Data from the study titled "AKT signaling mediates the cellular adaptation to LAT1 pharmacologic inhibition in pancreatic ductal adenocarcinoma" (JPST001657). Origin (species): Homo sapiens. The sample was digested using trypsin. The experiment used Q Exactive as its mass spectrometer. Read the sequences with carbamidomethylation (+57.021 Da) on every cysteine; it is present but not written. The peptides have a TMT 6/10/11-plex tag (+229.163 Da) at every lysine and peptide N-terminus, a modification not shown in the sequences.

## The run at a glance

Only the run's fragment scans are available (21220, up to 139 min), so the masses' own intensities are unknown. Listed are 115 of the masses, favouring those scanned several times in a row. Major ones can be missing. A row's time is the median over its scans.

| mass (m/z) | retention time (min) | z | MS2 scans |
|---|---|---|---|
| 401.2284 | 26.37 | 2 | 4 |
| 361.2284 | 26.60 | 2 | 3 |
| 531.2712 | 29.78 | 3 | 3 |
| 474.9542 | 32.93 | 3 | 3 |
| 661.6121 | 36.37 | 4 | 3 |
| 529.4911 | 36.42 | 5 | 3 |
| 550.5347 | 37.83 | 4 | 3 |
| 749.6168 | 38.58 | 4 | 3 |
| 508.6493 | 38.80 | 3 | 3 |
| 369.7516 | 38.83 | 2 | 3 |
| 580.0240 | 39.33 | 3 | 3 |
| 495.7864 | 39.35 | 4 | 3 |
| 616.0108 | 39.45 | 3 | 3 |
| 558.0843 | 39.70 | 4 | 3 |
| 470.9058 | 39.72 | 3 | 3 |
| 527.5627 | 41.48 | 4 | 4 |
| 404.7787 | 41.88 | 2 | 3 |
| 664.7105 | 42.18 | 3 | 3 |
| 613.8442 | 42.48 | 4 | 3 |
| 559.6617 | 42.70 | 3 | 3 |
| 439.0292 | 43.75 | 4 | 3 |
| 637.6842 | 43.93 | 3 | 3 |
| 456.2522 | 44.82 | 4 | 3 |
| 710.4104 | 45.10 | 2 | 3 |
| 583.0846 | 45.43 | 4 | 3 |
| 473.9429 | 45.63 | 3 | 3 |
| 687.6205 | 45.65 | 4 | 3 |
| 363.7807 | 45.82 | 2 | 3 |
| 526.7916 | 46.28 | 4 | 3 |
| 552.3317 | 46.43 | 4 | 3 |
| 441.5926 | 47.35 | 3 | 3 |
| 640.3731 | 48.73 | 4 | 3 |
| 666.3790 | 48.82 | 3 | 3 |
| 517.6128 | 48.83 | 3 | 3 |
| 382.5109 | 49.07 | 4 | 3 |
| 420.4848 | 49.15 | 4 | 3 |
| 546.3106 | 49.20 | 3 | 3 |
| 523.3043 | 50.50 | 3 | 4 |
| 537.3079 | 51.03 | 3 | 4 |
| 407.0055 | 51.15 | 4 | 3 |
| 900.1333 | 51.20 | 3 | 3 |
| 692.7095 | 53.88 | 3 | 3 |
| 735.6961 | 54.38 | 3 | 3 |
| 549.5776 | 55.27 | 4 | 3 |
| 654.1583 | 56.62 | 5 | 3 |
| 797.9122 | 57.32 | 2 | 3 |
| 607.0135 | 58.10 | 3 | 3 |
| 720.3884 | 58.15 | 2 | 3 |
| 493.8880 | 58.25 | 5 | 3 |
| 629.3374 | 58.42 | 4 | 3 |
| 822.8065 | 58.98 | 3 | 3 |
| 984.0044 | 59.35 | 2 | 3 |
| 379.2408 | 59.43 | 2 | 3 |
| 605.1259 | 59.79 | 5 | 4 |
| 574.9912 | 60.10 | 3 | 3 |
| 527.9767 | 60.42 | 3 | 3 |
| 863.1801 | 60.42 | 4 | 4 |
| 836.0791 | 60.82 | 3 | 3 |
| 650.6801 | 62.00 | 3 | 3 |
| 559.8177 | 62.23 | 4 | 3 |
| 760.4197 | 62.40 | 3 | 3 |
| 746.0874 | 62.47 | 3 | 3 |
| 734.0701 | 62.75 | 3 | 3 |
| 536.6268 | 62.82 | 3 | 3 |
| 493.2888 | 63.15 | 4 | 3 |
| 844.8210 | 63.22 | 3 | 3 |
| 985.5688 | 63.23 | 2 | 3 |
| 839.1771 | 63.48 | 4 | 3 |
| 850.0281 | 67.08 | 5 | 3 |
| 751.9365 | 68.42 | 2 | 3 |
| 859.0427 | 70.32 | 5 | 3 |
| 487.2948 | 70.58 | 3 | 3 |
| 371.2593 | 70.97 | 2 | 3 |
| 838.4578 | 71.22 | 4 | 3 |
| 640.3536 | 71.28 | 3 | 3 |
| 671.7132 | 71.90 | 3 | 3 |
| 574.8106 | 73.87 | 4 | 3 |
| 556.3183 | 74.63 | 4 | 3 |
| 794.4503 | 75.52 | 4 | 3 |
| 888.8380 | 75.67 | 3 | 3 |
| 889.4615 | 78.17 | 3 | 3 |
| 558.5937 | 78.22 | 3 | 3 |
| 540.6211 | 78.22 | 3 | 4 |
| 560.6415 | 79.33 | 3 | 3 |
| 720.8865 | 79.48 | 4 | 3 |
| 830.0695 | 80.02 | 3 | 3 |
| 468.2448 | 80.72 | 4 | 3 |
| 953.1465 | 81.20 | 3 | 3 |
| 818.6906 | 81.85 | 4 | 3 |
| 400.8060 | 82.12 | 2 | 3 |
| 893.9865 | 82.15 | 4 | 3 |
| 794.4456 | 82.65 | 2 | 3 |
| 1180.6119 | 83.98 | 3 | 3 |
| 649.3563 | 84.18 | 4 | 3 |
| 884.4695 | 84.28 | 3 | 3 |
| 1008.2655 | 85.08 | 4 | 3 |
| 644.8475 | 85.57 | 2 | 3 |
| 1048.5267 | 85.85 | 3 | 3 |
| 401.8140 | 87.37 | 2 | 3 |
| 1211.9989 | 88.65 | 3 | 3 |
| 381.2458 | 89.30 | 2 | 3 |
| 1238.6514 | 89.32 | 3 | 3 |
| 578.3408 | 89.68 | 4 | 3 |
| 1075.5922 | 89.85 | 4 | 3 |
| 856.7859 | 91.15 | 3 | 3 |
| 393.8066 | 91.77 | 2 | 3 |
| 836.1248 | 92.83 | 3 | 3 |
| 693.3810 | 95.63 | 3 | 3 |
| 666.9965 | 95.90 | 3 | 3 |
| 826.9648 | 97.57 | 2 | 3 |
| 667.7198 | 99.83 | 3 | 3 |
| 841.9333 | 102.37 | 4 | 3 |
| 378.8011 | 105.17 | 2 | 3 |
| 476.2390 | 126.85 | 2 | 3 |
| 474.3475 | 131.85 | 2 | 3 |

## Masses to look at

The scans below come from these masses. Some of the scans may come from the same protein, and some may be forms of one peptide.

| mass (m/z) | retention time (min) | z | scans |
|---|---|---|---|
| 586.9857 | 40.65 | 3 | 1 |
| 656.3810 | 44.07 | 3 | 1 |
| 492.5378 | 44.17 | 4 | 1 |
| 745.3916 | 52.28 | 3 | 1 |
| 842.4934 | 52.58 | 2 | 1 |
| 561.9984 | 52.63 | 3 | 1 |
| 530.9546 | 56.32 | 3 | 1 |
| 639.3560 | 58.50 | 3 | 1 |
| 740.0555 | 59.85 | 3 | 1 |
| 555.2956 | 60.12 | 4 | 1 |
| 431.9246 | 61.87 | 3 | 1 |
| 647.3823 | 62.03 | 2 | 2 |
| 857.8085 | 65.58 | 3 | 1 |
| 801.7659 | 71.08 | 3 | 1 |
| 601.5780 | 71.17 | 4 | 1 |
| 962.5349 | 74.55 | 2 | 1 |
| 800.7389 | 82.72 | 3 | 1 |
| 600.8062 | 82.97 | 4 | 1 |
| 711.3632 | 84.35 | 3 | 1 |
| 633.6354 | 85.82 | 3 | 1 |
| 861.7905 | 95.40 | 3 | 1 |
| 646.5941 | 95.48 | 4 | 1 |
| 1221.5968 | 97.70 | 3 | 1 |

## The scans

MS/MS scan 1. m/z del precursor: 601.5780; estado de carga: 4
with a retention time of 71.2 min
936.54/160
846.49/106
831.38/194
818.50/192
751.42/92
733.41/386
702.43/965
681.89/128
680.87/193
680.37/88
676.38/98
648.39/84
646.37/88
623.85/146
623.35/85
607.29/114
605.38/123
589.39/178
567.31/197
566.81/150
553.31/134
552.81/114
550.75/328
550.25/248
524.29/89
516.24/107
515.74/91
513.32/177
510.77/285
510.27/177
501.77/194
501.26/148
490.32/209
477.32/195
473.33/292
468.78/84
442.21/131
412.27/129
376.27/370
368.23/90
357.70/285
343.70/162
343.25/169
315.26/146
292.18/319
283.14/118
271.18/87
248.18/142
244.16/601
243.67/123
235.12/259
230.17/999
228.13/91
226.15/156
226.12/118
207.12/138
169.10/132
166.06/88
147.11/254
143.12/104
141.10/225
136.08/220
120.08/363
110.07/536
Peptide call: IS(+79.97)TYGLPAGGIQPHPQTK [0.80]; alternatively IST(+79.97)YGLPAGGIQPHPQTK [0.15]
Source protein: CD2-associated protein (CD2AP, Q9Y5K6)
Fragment matches (top candidate): 110.07 -> H immonium | 136.08 -> Y immonium | 226.12 -> internal PAG | 228.13 -> internal GGI | 230.17 -> tag ion | 283.14 -> internal PAGG | 315.26 -> a1 | 343.25 -> b1 | 376.27 -> y1 | 412.27 -> b2-H3PO4 | 468.78 -> y6(2+) | 477.32 -> y2 | 513.32 -> b3-H3PO4 | 524.29 -> y7-NH3(2+) | 605.38 -> y3 | 646.37 -> y10(2+) | 676.38 -> b4-H3PO4 | 681.89 -> y11(2+) | 702.43 -> y4 | 733.41 -> b5-H3PO4 | 831.38 -> b5 | 846.49 -> b6-H3PO4 | 936.54 -> y6

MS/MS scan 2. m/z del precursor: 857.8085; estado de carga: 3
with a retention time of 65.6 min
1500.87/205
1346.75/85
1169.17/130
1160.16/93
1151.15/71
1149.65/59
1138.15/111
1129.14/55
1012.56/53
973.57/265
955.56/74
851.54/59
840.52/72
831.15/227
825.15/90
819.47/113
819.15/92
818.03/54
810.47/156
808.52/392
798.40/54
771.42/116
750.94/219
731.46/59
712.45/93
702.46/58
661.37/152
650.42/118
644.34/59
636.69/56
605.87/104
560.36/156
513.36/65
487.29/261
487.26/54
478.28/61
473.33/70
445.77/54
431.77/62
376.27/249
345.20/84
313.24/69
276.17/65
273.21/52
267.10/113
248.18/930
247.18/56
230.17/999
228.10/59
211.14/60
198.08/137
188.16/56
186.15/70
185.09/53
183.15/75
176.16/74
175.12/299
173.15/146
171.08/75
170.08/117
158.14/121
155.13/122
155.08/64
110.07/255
Peptide call: DKSTT(+79.97)PGGTGIKPFLER [0.85]
Source protein: Anillin (ANLN, Q9NQW6)
Fragment matches: 175.12 -> y1 | 230.17 -> tag ion | 345.20 -> b1 | 445.77 -> b4(2+) | 487.26 -> internal PFLE | 487.29 -> b5-H3PO4(2+) | 644.34 -> y5-NH3 | 661.37 -> y5 | 702.46 -> b2 | 750.94 -> y12(2+) | 825.15 -> prec-H3PO4(3+) | 973.57 -> b5-H3PO4 | 1500.87 -> y12

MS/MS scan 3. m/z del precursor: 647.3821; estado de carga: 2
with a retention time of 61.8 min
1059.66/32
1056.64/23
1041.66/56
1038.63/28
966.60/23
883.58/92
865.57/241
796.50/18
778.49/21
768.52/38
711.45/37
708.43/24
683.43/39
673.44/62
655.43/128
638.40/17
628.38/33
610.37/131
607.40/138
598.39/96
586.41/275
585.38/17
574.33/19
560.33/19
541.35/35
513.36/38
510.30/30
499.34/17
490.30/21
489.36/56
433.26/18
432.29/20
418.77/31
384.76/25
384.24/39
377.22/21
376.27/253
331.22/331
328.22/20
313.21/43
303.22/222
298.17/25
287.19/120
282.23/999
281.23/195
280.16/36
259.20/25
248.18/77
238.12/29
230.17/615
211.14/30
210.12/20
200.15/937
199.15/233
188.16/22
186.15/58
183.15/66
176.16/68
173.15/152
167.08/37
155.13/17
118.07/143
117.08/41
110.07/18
Peptide call: TPIS(+79.97)PLK [0.99]
Source protein: Anillin (ANLN, Q9NQW6) (or a close relative)
Fragment matches: 230.17 -> tag ion | 303.22 -> a1 | 328.22 -> y4-H3PO4(2+) | 331.22 -> b1 | 376.27 -> y1 | 384.76 -> y5-H3PO4(2+) | 489.36 -> y2 | 513.36 -> a3 | 541.35 -> b3 | 586.41 -> y3 | 598.39 -> prec-H3PO4(2+) | 610.37 -> b4-H3PO4 | 655.43 -> y4-H3PO4 | 768.52 -> y5-H3PO4 | 865.57 -> y6-H3PO4

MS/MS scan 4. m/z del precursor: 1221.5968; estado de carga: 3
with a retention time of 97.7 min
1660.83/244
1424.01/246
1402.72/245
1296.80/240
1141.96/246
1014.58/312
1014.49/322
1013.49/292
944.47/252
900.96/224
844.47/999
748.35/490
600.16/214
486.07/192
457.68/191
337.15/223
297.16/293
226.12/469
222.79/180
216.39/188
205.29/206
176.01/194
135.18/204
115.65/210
Peptide call: SCSPSPVS(+79.97)PQVQPQAADTISDSVAVPASLLGMR via the M+1 peak [0.50]
Source protein: Anillin (ANLN, Q9NQW6), if the peptide is right
Fragment matches: 297.16 -> internal PQA | 748.35 -> b5 | 844.47 -> y8 | 944.47 -> b7 | 1013.49 -> b8-H3PO4 | 1014.58 -> y10 | 1402.72 -> y14

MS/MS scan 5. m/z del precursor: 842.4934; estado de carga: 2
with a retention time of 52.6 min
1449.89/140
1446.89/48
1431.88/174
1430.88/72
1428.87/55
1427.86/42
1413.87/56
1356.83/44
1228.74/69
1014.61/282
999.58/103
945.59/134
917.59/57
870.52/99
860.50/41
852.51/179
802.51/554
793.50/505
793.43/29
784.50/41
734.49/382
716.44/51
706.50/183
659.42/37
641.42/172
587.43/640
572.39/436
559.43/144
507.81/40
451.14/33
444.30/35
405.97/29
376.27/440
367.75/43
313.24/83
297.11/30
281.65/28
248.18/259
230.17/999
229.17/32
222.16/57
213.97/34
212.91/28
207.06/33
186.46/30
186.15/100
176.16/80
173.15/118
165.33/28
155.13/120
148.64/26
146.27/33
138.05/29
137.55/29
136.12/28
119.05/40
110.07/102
Peptide call: KFPNS(+79.97)PVK [0.99]
Source protein: Terminal uridylyltransferase 4 (TUT4, Q5TAX3)
Fragment matches: 230.17 -> tag ion | 376.27 -> y1 | 507.81 -> b5-H3PO4(2+) | 559.43 -> a1 | 572.39 -> y3 | 587.43 -> b1 | 641.42 -> y4-H3PO4 | 706.50 -> a2 | 734.49 -> b2 | 793.50 -> prec-H3PO4(2+) | 852.51 -> y6-H3PO4 | 917.59 -> a4 | 945.59 -> b4 | 999.58 -> y7-H3PO4 | 1014.61 -> b5-H3PO4

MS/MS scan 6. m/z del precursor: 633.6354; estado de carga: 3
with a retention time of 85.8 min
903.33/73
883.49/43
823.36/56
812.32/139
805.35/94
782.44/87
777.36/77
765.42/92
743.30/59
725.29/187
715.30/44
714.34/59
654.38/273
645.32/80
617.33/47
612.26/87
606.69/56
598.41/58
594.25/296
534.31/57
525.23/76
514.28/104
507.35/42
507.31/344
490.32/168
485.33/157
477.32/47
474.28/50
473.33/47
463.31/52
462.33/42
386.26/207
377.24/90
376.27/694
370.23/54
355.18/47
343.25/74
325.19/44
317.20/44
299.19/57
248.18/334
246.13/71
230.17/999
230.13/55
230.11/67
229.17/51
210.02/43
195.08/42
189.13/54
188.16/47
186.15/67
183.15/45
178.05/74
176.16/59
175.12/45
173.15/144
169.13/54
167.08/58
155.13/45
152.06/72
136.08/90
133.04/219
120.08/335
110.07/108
Peptide call: S(+79.97)AGSMCITQFMK [0.98]
Source protein: Chromatin assembly factor 1 subunit A (CHAF1A, Q13111)
Fragment matches: 120.08 -> F immonium | 133.04 -> C(cam) immonium | 230.17 -> tag ion | 370.23 -> b2-H3PO4 | 376.27 -> y1 | 507.31 -> y2 | 514.28 -> b4-H3PO4 | 525.23 -> b3 | 594.25 -> b4-H2O | 612.26 -> b4 | 645.32 -> b5-H3PO4 | 654.38 -> y3 | 715.30 -> a5 | 725.29 -> b5-H2O | 743.30 -> b5 | 765.42 -> y4-NH3 | 782.44 -> y4 | 805.35 -> b6-H3PO4 | 883.49 -> y5 | 903.33 -> b6

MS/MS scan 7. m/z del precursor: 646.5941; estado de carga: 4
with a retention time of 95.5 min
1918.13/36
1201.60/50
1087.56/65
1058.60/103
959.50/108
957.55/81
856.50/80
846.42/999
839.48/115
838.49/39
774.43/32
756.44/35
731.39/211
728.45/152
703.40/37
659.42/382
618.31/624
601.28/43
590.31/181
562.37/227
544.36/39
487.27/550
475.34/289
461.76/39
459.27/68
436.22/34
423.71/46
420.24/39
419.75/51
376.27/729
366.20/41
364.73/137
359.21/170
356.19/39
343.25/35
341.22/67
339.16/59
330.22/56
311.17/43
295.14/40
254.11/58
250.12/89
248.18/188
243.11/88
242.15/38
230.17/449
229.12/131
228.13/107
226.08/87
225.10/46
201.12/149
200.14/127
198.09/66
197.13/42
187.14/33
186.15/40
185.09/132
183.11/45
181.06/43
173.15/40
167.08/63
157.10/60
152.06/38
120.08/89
Peptide call: EQMIDLQNLLTTQS(+79.97)PSVK [0.99]
Source protein: U3 small nucleolar RNA-associated protein 14 homolog A (UTP14A, Q9BVJ6)
Fragment matches: 157.10 -> internal PS-CO | 167.08 -> internal PS-H2O | 185.09 -> internal PS | 200.14 -> internal NL-CO | 201.12 -> internal ID-CO | 228.13 -> internal NL | 229.12 -> internal ID | 230.17 -> tag ion | 242.15 -> internal LQ | 243.11 -> internal QN | 330.22 -> y4(2+) | 341.22 -> internal NLL | 356.19 -> internal LQN | 359.21 -> b1 | 364.73 -> y5-H3PO4(2+) | 376.27 -> y1 | 459.27 -> a2 | 475.34 -> y2 | 487.27 -> b2 | 544.36 -> y3-H2O | 562.37 -> y3 | 590.31 -> a3 | 601.28 -> b3-NH3 | 618.31 -> b3 | 659.42 -> y4 | 703.40 -> a4 | 728.45 -> y5-H3PO4 | 731.39 -> b4 | 846.42 -> b5 | 856.50 -> y6-H3PO4 | 957.55 -> y7-H3PO4 | 959.50 -> b6 | 1058.60 -> y8-H3PO4 | 1087.56 -> b7 | 1201.60 -> b8

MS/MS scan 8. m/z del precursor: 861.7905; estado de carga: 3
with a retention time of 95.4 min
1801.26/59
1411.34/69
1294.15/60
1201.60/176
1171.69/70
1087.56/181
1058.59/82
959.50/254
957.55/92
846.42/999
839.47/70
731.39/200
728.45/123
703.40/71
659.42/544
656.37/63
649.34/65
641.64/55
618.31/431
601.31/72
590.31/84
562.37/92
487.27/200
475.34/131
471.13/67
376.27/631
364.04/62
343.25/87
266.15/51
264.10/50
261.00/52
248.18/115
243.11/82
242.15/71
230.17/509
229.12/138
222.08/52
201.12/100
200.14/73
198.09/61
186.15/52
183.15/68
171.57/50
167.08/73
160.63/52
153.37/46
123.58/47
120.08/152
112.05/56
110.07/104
Same neutral mass as scan 7, in a different charge state and at about the same time. The peaks in common include scan 7's b5, b6, b7, b8, y1, y2, y3 and y4.
Peptide call: EQMIDLQNLLTTQS(+79.97)PSVK [0.98]
Source protein: U3 small nucleolar RNA-associated protein 14 homolog A (UTP14A, Q9BVJ6)
Fragment matches: 201.12 -> internal ID-CO | 229.12 -> internal ID | 230.17 -> tag ion | 242.15 -> internal LQ | 243.11 -> internal QN | 376.27 -> y1 | 475.34 -> y2 | 487.27 -> b2 | 562.37 -> y3 | 590.31 -> a3 | 618.31 -> b3 | 659.42 -> y4 | 703.40 -> a4 | 728.45 -> y5-H3PO4 | 731.39 -> b4 | 846.42 -> b5 | 957.55 -> y7-H3PO4 | 959.50 -> b6 | 1058.59 -> y8-H3PO4 | 1087.56 -> b7 | 1171.69 -> y9-H3PO4 | 1201.60 -> b8

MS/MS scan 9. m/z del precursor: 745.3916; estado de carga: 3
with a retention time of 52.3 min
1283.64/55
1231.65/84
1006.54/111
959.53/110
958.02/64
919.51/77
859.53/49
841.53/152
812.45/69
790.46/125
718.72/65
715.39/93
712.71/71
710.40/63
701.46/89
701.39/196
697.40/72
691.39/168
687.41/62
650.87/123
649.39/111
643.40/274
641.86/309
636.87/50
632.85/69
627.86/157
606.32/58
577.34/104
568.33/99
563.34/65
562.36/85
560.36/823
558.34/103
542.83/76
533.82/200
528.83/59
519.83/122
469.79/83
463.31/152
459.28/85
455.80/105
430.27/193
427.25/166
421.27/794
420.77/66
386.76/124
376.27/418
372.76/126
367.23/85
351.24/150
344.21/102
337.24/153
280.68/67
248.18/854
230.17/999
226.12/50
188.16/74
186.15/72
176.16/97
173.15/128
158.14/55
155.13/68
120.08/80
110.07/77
Peptide call: NKAS(+79.97)PQSEFM(+15.99)PSK [0.95]; alternatively NKASPQS(+79.97)EFM(+15.99)PSK [0.05]
Source protein: Anillin (ANLN, Q9NQW6)
Fragment matches (top candidate): 120.08 -> F immonium | 230.17 -> tag ion | 280.68 -> y3(2+) | 344.21 -> b1 | 351.24 -> b2(2+) | 376.27 -> y1 | 386.76 -> b3(2+) | 421.27 -> b4-H3PO4(2+) | 463.31 -> y2 | 469.79 -> b5-H3PO4(2+) | 533.82 -> b6-H3PO4(2+) | 560.36 -> y3 | 577.34 -> b7-H3PO4(2+) | 641.86 -> b8-H3PO4(2+) | 643.40 -> y4-CH4SO | 701.46 -> b2 | 715.39 -> b9-H3PO4(2+) | 790.46 -> y5-CH4SO | 841.53 -> b4-H3PO4 | 919.51 -> y6-CH4SO | 1006.54 -> y7-CH4SO | 1231.65 -> y9-CH4SO

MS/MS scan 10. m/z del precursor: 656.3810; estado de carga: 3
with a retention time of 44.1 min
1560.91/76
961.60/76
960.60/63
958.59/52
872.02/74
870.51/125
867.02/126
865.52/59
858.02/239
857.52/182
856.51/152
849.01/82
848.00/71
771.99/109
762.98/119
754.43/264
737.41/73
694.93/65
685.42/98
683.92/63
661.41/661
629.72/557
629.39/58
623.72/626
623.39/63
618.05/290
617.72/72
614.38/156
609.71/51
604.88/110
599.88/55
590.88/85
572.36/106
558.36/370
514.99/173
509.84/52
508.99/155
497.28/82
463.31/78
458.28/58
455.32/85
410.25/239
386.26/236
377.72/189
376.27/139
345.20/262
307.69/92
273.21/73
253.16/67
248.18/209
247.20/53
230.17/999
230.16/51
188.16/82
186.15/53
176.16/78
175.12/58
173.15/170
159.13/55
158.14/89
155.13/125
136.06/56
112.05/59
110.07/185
Peptide call: DLRAS(+79.97)PKPTSK [0.99]
Source protein: Signal-induced proliferation-associated 1-like protein 1 (SIPA1L1, O43166)
Fragment matches: 230.17 -> tag ion | 307.69 -> b3(2+) | 345.20 -> b1 | 376.27 -> y1 | 377.72 -> b5-H3PO4(2+) | 458.28 -> b2 | 463.31 -> y2 | 509.84 -> y5(2+) | 558.36 -> y6(2+) | 604.88 -> b7-H3PO4(2+) | 614.38 -> b3 | 623.72 -> prec-H3PO4(3+) | 661.41 -> y4 | 685.42 -> b4 | 754.43 -> b5-H3PO4 | 762.98 -> y10-H3PO4(2+)

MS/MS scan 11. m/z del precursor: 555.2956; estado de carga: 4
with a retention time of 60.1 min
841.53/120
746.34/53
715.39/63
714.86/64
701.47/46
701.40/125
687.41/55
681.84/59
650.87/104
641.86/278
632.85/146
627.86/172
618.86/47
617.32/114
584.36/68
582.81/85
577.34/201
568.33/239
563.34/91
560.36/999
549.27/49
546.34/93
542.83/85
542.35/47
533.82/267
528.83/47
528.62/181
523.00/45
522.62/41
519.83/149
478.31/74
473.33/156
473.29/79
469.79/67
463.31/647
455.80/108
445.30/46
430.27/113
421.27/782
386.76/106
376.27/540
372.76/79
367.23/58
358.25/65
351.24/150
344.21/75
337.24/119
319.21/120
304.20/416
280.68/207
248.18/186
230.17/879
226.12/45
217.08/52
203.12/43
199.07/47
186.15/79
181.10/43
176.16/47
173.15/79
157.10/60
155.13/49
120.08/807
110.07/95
Against scan 9, this peptide measures about 16.00 Da lighter. Shared peaks include that scan's b1, b2, b2(2+), b3(2+), y1, y2, y3 and y3(2+).
Peptide call: NKAS(+79.97)PQSEFMPSK [0.99]
Source protein: Anillin (ANLN, Q9NQW6)
Fragment matches: 120.08 -> F immonium | 199.07 -> internal SE-H2O | 217.08 -> internal SE | 226.12 -> internal PQ | 230.17 -> tag ion | 280.68 -> y3(2+) | 344.21 -> b1 | 351.24 -> b2(2+) | 376.27 -> y1 | 386.76 -> b3(2+) | 421.27 -> b4-H3PO4(2+) | 445.30 -> y2-H2O | 463.31 -> y2 | 469.79 -> b5-H3PO4(2+) | 533.82 -> b6-H3PO4(2+) | 542.35 -> y3-H2O | 560.36 -> y3 | 577.34 -> b7-H3PO4(2+) | 582.81 -> b6(2+) | 617.32 -> b7-H2O(2+) | 641.86 -> b8-H3PO4(2+) | 681.84 -> b8-H2O(2+) | 701.47 -> b2 | 715.39 -> b9-H3PO4(2+) | 841.53 -> b4-H3PO4

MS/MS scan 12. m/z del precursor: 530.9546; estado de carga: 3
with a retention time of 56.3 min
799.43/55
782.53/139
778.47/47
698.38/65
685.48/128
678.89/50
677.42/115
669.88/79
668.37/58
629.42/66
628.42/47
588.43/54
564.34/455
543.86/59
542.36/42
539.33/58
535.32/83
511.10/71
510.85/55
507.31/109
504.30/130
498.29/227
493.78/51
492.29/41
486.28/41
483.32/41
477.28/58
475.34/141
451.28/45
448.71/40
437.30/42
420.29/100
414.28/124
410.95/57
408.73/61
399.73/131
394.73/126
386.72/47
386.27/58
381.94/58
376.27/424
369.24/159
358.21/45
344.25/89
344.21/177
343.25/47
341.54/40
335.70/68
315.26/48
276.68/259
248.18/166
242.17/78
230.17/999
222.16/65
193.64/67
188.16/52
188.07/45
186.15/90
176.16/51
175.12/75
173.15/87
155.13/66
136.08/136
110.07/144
Peptide call: RPS(+79.97)YTLGMK [0.99]
Source protein: Signal-induced proliferation-associated 1-like protein 1 (SIPA1L1, O43166)
Fragment matches: 136.08 -> Y immonium | 193.64 -> b1(2+) | 230.17 -> tag ion | 242.17 -> b2(2+) | 276.68 -> b3-H3PO4(2+) | 358.21 -> b4-H3PO4(2+) | 376.27 -> y1 | 386.27 -> b1 | 408.73 -> b5-H3PO4(2+) | 448.71 -> b5-H2O(2+) | 483.32 -> b2 | 493.78 -> b7-H3PO4(2+) | 498.29 -> prec-H3PO4(3+) | 507.31 -> y2 | 564.34 -> y3 | 677.42 -> y4 | 778.47 -> y5

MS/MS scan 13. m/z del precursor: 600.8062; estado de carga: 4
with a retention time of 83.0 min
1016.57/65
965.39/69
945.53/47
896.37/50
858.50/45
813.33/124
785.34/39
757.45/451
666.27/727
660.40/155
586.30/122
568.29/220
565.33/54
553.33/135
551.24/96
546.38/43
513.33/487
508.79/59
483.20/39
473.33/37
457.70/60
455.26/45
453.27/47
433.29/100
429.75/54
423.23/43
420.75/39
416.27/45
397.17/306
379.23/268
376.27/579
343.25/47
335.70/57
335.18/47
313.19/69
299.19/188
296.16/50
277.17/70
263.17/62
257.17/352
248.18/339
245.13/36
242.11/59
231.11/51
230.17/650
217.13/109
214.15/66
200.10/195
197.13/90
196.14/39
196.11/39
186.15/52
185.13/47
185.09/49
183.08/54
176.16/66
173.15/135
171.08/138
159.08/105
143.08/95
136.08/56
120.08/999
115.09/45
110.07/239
Peptide call: S(+79.97)PGDFTSAAQLASTPFHK [0.99]
Source protein: Mitotic checkpoint serine/threonine-protein kinase BUB1 (BUB1, O43683)
Fragment matches: 110.07 -> H immonium | 115.09 -> internal AA-CO | 120.08 -> F immonium | 143.08 -> internal AA | 159.08 -> internal SA | 185.13 -> internal LA | 200.10 -> internal AQ | 217.13 -> internal PF-CO | 230.17 -> tag ion | 245.13 -> internal PF | 257.17 -> y2(2+) | 313.19 -> internal AQL | 376.27 -> y1 | 379.23 -> y4(2+) | 397.17 -> b1 | 420.75 -> y5-H2O(2+) | 429.75 -> y5(2+) | 453.27 -> b3-H3PO4 | 508.79 -> y7(2+) | 513.33 -> y2 | 551.24 -> b3 | 565.33 -> y8(2+) | 568.29 -> b4-H3PO4 | 660.40 -> y3 | 666.27 -> b4 | 757.45 -> y4 | 785.34 -> a5 | 813.33 -> b5 | 858.50 -> y5 | 896.37 -> b6-H2O | 945.53 -> y6 | 1016.57 -> y7

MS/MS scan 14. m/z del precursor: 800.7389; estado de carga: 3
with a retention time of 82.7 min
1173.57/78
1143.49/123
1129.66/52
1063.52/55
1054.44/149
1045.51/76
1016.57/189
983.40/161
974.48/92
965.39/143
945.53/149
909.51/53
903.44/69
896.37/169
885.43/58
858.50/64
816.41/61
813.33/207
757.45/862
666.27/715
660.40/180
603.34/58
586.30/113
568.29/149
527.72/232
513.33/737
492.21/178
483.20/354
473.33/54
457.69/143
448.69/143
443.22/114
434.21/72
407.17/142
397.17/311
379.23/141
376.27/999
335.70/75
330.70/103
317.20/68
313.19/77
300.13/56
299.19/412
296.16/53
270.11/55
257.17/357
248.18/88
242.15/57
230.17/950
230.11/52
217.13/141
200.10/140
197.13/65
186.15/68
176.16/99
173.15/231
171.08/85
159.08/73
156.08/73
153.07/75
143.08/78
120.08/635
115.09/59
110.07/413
Same neutral mass as scan 13, at another charge and at about the same time. Recurring here: that scan's y2, y2(2+), y3, y4, y4(2+), y5, y6 and y7.
Peptide call: S(+79.97)PGDFTSAAQLASTPFHK [0.99]
Source protein: Mitotic checkpoint serine/threonine-protein kinase BUB1 (BUB1, O43683)
Fragment matches: 110.07 -> H immonium | 115.09 -> internal AA-CO | 120.08 -> F immonium | 143.08 -> internal AA | 159.08 -> internal SA | 200.10 -> internal AQ | 230.11 -> internal SAA | 230.17 -> tag ion | 242.15 -> internal QL | 257.17 -> y2(2+) | 270.11 -> internal PGD | 313.19 -> internal AQL | 330.70 -> y3(2+) | 376.27 -> y1 | 379.23 -> y4(2+) | 397.17 -> b1 | 513.33 -> y2 | 568.29 -> b4-H3PO4 | 660.40 -> y3 | 666.27 -> b4 | 757.45 -> y4 | 813.33 -> b5 | 816.41 -> b6-H3PO4 | 858.50 -> y5 | 896.37 -> b6-H2O | 903.44 -> b7-H3PO4 | 945.53 -> y6 | 974.48 -> b8-H3PO4 | 983.40 -> b7-H2O | 1016.57 -> y7 | 1045.51 -> b9-H3PO4 | 1054.44 -> b8-H2O | 1129.66 -> y8 | 1143.49 -> b9 | 1173.57 -> b10-H3PO4

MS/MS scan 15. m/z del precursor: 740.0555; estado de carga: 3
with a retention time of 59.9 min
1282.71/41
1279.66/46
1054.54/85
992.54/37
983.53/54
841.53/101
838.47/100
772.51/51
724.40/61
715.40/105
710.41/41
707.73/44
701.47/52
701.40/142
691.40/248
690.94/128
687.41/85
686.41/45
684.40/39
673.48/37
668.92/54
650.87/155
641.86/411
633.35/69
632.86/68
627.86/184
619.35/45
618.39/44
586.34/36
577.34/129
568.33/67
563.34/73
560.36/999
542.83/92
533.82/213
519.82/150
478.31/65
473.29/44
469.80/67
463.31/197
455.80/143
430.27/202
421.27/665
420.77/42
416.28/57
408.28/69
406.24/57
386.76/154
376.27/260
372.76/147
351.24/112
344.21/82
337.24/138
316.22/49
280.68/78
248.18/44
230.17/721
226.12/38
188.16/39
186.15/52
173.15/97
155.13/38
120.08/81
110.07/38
Same neutral mass as scan 11, at another charge and at about the same time. Shared peaks include scan 11's b1, b2, b2(2+), b3(2+), y1, y2, y3 and y3(2+).
Peptide call: NKAS(+79.97)PQSEFMPSK [0.99]
Source protein: Anillin (ANLN, Q9NQW6)
Fragment matches: 120.08 -> F immonium | 226.12 -> internal PQ | 230.17 -> tag ion | 280.68 -> y3(2+) | 316.22 -> a1 | 344.21 -> b1 | 351.24 -> b2(2+) | 376.27 -> y1 | 386.76 -> b3(2+) | 421.27 -> b4-H3PO4(2+) | 463.31 -> y2 | 469.80 -> b5-H3PO4(2+) | 533.82 -> b6-H3PO4(2+) | 560.36 -> y3 | 577.34 -> b7-H3PO4(2+) | 641.86 -> b8-H3PO4(2+) | 673.48 -> a2 | 691.40 -> y4 | 701.47 -> b2 | 715.40 -> b9-H3PO4(2+) | 772.51 -> b3 | 838.47 -> y5 | 841.53 -> b4-H3PO4 | 1054.54 -> y7 | 1279.66 -> y9 | 1282.71 -> b8-H3PO4

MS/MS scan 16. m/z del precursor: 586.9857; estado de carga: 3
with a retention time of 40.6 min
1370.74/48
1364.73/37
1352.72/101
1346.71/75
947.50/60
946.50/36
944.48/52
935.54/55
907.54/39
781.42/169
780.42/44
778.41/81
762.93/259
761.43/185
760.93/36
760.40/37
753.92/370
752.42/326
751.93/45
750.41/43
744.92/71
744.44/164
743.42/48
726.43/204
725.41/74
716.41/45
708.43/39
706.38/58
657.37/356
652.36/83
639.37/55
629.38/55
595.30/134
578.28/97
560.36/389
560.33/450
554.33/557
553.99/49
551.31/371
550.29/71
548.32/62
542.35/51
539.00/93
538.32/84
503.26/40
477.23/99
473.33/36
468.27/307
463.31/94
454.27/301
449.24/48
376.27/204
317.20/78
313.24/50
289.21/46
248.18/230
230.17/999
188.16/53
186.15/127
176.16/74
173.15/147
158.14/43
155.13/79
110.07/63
Peptide call: SCTKPS(+79.97)PSK [0.99]
Source protein: Anillin (ANLN, Q9NQW6)
Fragment matches: 230.17 -> tag ion | 289.21 -> a1 | 317.20 -> b1 | 376.27 -> y1 | 449.24 -> a2 | 463.31 -> y2 | 468.27 -> b4(2+) | 477.23 -> b2 | 542.35 -> y3-H2O | 550.29 -> a3 | 551.31 -> b6-H3PO4(2+) | 554.33 -> prec-H3PO4(3+) | 560.36 -> y3 | 578.28 -> b3 | 629.38 -> y4-H3PO4 | 726.43 -> y5-H3PO4 | 907.54 -> a4 | 935.54 -> b4

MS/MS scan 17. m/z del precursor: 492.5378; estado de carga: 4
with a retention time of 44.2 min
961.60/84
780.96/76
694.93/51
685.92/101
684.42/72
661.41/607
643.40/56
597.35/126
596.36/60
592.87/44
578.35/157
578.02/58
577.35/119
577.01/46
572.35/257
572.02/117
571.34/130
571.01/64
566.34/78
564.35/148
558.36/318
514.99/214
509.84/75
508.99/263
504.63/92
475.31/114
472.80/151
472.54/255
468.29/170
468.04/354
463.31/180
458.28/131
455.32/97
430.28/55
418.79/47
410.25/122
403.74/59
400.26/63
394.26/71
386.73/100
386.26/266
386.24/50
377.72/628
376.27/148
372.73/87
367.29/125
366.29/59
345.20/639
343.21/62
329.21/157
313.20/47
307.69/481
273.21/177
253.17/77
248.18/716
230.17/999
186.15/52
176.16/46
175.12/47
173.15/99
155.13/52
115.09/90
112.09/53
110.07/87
Same neutral mass as scan 10, in a different charge state and at about the same time. Shared peaks include scan 10's b1, b2, b3(2+), y1, y2, y4, y5(2+) and y6(2+).
Peptide call: DLRAS(+79.97)PKPTSK [0.99]
Source protein: Signal-induced proliferation-associated 1-like protein 1 (SIPA1L1, O43166)
Fragment matches: 112.09 -> R-NH3 immonium | 230.17 -> tag ion | 307.69 -> b3(2+) | 343.21 -> b4(2+) | 345.20 -> b1 | 376.27 -> y1 | 377.72 -> b5-H3PO4(2+) | 430.28 -> a2 | 458.28 -> b2 | 463.31 -> y2 | 468.04 -> prec-H3PO4(4+) | 468.29 -> prec-H3PO4(4+) 13C | 509.84 -> y5(2+) | 558.36 -> y6(2+) | 564.35 -> y3 | 592.87 -> y7-H3PO4(2+) | 596.36 -> b3-H2O | 597.35 -> b3-NH3 | 643.40 -> y4-H2O | 661.41 -> y4

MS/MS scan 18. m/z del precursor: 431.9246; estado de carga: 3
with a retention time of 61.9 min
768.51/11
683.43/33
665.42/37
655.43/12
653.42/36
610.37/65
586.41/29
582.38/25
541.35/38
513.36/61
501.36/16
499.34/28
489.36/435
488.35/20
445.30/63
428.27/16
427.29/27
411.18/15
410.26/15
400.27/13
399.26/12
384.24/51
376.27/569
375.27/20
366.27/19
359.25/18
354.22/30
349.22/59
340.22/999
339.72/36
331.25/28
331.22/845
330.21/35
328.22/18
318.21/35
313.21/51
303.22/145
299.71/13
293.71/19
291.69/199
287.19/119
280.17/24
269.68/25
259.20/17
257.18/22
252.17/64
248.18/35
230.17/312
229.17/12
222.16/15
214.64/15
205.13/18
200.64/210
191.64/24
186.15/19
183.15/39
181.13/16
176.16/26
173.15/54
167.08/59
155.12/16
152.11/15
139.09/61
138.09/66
Same neutral mass as scan 3, in a different charge state and at about the same time. Recurring here: that scan's b1, b3, y1, y2 and y3.
Peptide call: TPIS(+79.97)PLK [0.95]
Source protein: Anillin (ANLN, Q9NQW6) (or a close relative)
Fragment matches: 230.17 -> tag ion | 293.71 -> y3(2+) | 303.22 -> a1 | 328.22 -> y4-H3PO4(2+) | 331.22 -> b1 | 359.25 -> y1-NH3 | 376.27 -> y1 | 399.26 -> prec-H3PO4(3+) | 400.27 -> a2 | 410.26 -> b2-H2O | 428.27 -> b2 | 489.36 -> y2 | 513.36 -> a3 | 541.35 -> b3 | 586.41 -> y3 | 610.37 -> b4-H3PO4 | 655.43 -> y4-H3PO4 | 768.51 -> y5-H3PO4

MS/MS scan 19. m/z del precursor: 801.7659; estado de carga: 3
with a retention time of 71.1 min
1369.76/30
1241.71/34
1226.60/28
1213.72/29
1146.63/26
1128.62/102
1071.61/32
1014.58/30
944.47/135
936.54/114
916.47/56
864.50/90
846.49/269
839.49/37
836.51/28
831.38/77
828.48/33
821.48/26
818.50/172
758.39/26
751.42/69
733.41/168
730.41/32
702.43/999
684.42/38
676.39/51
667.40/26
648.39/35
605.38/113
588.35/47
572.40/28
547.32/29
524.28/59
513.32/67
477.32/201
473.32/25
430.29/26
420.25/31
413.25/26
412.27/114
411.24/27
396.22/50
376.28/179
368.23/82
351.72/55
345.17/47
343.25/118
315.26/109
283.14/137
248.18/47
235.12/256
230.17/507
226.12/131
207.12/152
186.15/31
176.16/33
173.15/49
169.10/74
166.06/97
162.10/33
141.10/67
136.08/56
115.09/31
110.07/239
Peptide call: IST(+79.97)YGLPAGGIQPHPQTK [0.80]; alternatively IS(+79.97)TYGLPAGGIQPHPQTK [0.20]
Source protein: CD2-associated protein (CD2AP, Q9Y5K6)
Fragment matches (top candidate): 110.07 -> H immonium | 136.08 -> Y immonium | 141.10 -> internal PA-CO | 169.10 -> internal PA | 207.12 -> internal PH-CO | 226.12 -> internal QP | 230.17 -> tag ion | 235.12 -> internal PH | 283.14 -> internal PAGG | 315.26 -> a1 | 343.25 -> b1 | 351.72 -> y4(2+) | 376.28 -> y1 | 396.22 -> internal GIQP | 411.24 -> y5-H2O(2+) | 412.27 -> b2-H2O | 420.25 -> y5(2+) | 430.29 -> b2 | 477.32 -> y2 | 513.32 -> b3-H3PO4 | 524.28 -> internal PAGGIQ | 588.35 -> y3-NH3 | 605.38 -> y3 | 676.39 -> b4-H3PO4 | 684.42 -> y4-H2O | 702.43 -> y4 | 730.41 -> y12(2+) | 733.41 -> b5-H3PO4 | 821.48 -> y5-H2O | 831.38 -> b5 | 839.49 -> y5 | 846.49 -> b6-H3PO4 | 916.47 -> a6 | 936.54 -> y6 | 944.47 -> b6 | 1014.58 -> b8-H3PO4 | 1071.61 -> b9-H3PO4 | 1128.62 -> b10-H3PO4 | 1226.60 -> b10 | 1241.71 -> b11-H3PO4 | 1369.76 -> b12-H3PO4

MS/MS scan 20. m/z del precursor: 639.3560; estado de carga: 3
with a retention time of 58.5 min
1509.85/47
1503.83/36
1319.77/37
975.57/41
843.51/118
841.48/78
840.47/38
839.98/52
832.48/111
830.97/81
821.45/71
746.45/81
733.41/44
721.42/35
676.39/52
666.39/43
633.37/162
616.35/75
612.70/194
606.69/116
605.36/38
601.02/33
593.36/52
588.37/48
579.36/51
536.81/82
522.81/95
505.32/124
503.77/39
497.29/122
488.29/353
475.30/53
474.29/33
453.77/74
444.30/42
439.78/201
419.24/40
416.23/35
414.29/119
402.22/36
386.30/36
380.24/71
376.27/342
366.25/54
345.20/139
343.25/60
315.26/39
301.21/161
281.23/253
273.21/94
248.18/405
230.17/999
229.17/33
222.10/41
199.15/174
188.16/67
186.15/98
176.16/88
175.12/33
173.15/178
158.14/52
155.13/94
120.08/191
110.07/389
Peptide call: DGKFS(+79.97)PIQEK [0.99]
Source protein: Mitotic checkpoint serine/threonine-protein kinase BUB1 (BUB1, O43683)
Fragment matches: 120.08 -> F immonium | 230.17 -> tag ion | 345.20 -> b1 | 376.27 -> y1 | 380.24 -> b3(2+) | 402.22 -> b2 | 453.77 -> b4(2+) | 488.29 -> y2-NH3 | 505.32 -> y2 | 536.81 -> b6-H3PO4(2+) | 593.36 -> b7-H3PO4(2+) | 606.69 -> prec-H3PO4(3+) | 616.35 -> y3-NH3 | 633.37 -> y3 | 746.45 -> y4 | 843.51 -> y5 | 975.57 -> b5-H3PO4

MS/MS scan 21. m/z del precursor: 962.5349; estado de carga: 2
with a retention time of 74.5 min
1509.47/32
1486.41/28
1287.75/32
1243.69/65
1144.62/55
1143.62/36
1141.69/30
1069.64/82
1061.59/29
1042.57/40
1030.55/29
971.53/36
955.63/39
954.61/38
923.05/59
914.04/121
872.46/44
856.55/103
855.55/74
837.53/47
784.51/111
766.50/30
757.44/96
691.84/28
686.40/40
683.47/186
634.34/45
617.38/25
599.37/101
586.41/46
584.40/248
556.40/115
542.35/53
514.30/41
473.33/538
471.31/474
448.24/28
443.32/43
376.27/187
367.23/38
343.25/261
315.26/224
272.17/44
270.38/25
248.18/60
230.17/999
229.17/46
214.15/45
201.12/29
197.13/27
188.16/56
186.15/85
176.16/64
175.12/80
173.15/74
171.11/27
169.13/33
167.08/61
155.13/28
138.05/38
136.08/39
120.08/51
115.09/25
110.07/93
Peptide call: IQIVTAVDASGS(+79.97)PK [0.70]; alternatively IQIVTAVDAS(+79.97)GSPK [0.25]
Source protein: Nuclear receptor subfamily 2 group C member 2 (NR2C2, P49116)
Fragment matches (top candidate): 171.11 -> internal AV | 201.12 -> internal VT | 230.17 -> tag ion | 315.26 -> a1 | 343.25 -> b1 | 376.27 -> y1 | 443.32 -> a2 | 471.31 -> b2 | 473.33 -> y2 | 542.35 -> y3-H3PO4 | 556.40 -> a3 | 584.40 -> b3 | 599.37 -> y4-H3PO4 | 683.47 -> b4 | 686.40 -> y5-H3PO4 | 757.44 -> y6-H3PO4 | 766.50 -> b5-H2O | 784.51 -> b5 | 837.53 -> b6-H2O | 855.55 -> b6 | 872.46 -> y7-H3PO4 | 954.61 -> b7 | 971.53 -> y8-H3PO4 | 1042.57 -> y9-H3PO4 | 1069.64 -> b8 | 1143.62 -> y10-H3PO4

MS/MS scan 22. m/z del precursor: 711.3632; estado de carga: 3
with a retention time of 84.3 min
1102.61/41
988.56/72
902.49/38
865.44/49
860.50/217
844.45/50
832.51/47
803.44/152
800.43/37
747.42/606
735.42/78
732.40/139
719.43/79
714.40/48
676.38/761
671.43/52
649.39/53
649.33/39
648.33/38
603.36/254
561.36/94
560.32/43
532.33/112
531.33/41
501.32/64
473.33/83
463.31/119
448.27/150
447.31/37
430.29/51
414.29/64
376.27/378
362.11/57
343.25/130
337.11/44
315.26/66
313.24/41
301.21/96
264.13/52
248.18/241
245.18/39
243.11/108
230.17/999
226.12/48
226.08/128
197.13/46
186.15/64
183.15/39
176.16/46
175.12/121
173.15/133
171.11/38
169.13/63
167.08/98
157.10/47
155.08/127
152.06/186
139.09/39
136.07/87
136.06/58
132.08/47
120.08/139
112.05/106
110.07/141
Peptide call: AFLDALQNQAEAS(+79.97)SK via the M+1 peak [0.85]; alternatively AFLDALQNQ(+0.98)AEAS(+79.97)SK [0.05]
Source protein: Heat shock protein 75 kDa, mitochondrial (TRAP1, Q12931)
Fragment matches (top candidate): 120.08 -> F immonium | 230.17 -> tag ion | 243.11 -> internal QN | 301.21 -> b1 | 376.27 -> y1 | 448.27 -> b2 | 463.31 -> y2 | 532.33 -> y3-H3PO4 | 561.36 -> b3 | 603.36 -> y4-H3PO4 | 676.38 -> b4 | 719.43 -> a5 | 732.40 -> y5-H3PO4 | 747.42 -> b5 | 803.44 -> y6-H3PO4 | 832.51 -> a6 | 860.50 -> b6 | 988.56 -> b7 | 1102.61 -> b8

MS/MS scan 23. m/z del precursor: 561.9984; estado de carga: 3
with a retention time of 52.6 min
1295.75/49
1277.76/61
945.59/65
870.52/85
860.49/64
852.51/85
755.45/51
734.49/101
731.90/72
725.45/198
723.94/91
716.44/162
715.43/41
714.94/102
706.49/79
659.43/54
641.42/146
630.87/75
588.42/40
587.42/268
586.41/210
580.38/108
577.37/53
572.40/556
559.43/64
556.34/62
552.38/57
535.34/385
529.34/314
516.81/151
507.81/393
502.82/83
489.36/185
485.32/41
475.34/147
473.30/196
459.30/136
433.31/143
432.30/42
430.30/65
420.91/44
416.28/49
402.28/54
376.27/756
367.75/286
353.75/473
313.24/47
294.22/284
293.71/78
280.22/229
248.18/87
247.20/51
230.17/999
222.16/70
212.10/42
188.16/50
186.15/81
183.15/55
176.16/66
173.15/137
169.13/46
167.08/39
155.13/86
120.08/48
The same neutral mass as scan 5, at another charge and at about the same time. Shared peaks include scan 5's b1, b2, b4, y1 and y3.
Peptide call: KFPNS(+79.97)PVK [0.99]
Source protein: Terminal uridylyltransferase 4 (TUT4, Q5TAX3)
Fragment matches: 120.08 -> F immonium | 212.10 -> internal PN | 230.17 -> tag ion | 294.22 -> b1(2+) | 367.75 -> b2(2+) | 376.27 -> y1 | 416.28 -> b3(2+) | 473.30 -> b4(2+) | 475.34 -> y2 | 507.81 -> b5-H3PO4(2+) | 529.34 -> prec-H3PO4(3+) | 556.34 -> b6-H3PO4(2+) | 559.43 -> a1 | 572.40 -> y3 | 587.42 -> b1 | 641.42 -> y4-H3PO4 | 706.49 -> a2 | 734.49 -> b2 | 852.51 -> y6-H3PO4 | 945.59 -> b4

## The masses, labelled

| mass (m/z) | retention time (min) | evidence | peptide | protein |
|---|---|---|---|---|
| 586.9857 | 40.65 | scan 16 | SCTKPS(+79.97)PSK | ANLN |
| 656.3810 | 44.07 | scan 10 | DLRAS(+79.97)PKPTSK | SIPA1L1 |
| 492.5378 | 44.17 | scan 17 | DLRAS(+79.97)PKPTSK | SIPA1L1 |
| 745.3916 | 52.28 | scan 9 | NKAS(+79.97)PQSEFM(+15.99)PSK (site uncertain) | ANLN |
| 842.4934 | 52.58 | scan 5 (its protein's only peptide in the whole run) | KFPNS(+79.97)PVK | TUT4 (rests on one peptide) |
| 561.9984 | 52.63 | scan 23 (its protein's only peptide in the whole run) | KFPNS(+79.97)PVK | TUT4 (rests on one peptide) |
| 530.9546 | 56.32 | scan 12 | RPS(+79.97)YTLGMK | SIPA1L1 |
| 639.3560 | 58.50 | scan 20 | DGKFS(+79.97)PIQEK | BUB1 |
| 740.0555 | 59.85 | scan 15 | NKAS(+79.97)PQSEFMPSK | ANLN |
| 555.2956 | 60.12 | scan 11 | NKAS(+79.97)PQSEFMPSK | ANLN |
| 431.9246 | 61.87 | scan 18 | TPIS(+79.97)PLK | ANLN (or a close relative) |
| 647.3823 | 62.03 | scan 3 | TPIS(+79.97)PLK | ANLN (or a close relative) |
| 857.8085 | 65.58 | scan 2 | DKSTT(+79.97)PGGTGIKPFLER | ANLN |
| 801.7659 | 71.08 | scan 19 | IST(+79.97)YGLPAGGIQPHPQTK (site uncertain) | CD2AP |
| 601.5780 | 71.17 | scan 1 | IS(+79.97)TYGLPAGGIQPHPQTK (site uncertain) | CD2AP |
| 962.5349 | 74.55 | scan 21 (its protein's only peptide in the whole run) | IQIVTAVDASGS(+79.97)PK (site uncertain) | NR2C2 (rests on one peptide) |
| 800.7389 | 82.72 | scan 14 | S(+79.97)PGDFTSAAQLASTPFHK | BUB1 |
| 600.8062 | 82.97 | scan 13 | S(+79.97)PGDFTSAAQLASTPFHK | BUB1 |
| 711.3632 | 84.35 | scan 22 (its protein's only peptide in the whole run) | AFLDALQNQAEAS(+79.97)SK via the M+1 peak | TRAP1 (rests on one peptide) |
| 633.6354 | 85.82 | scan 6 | S(+79.97)AGSMCITQFMK | CHAF1A |
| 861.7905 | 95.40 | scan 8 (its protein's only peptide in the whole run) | EQMIDLQNLLTTQS(+79.97)PSVK | UTP14A (rests on one peptide) |
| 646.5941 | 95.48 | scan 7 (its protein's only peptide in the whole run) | EQMIDLQNLLTTQS(+79.97)PSVK | UTP14A (rests on one peptide) |
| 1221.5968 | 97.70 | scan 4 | SCSPSPVS(+79.97)PQVQPQAADTISDSVAVPASLLGMR via the M+1 peak (only a guess) | ANLN, if the peptide is right |

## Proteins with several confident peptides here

- Scans 2, 3, 9, 11, 15, 16 and 18: 4 peptides of Anillin (ANLN, Q9NQW6). These scans cover residues 60-68, 320-326, 360-376 and 789-801 of its 1124 residues. 1 of the peptides could also come from a close relative. Scan 4 may belong here too.
- Scans 10, 12 and 17: 2 peptides of Signal-induced proliferation-associated 1-like protein 1 (SIPA1L1, O43166). These scans cover residues 1524-1534 and 1630-1638 of its 1804 residues.
- Scans 13, 14 and 20: 2 peptides of Mitotic checkpoint serine/threonine-protein kinase BUB1 (BUB1, O43683). These scans cover residues 596-613 and 651-660 of its 1085 residues.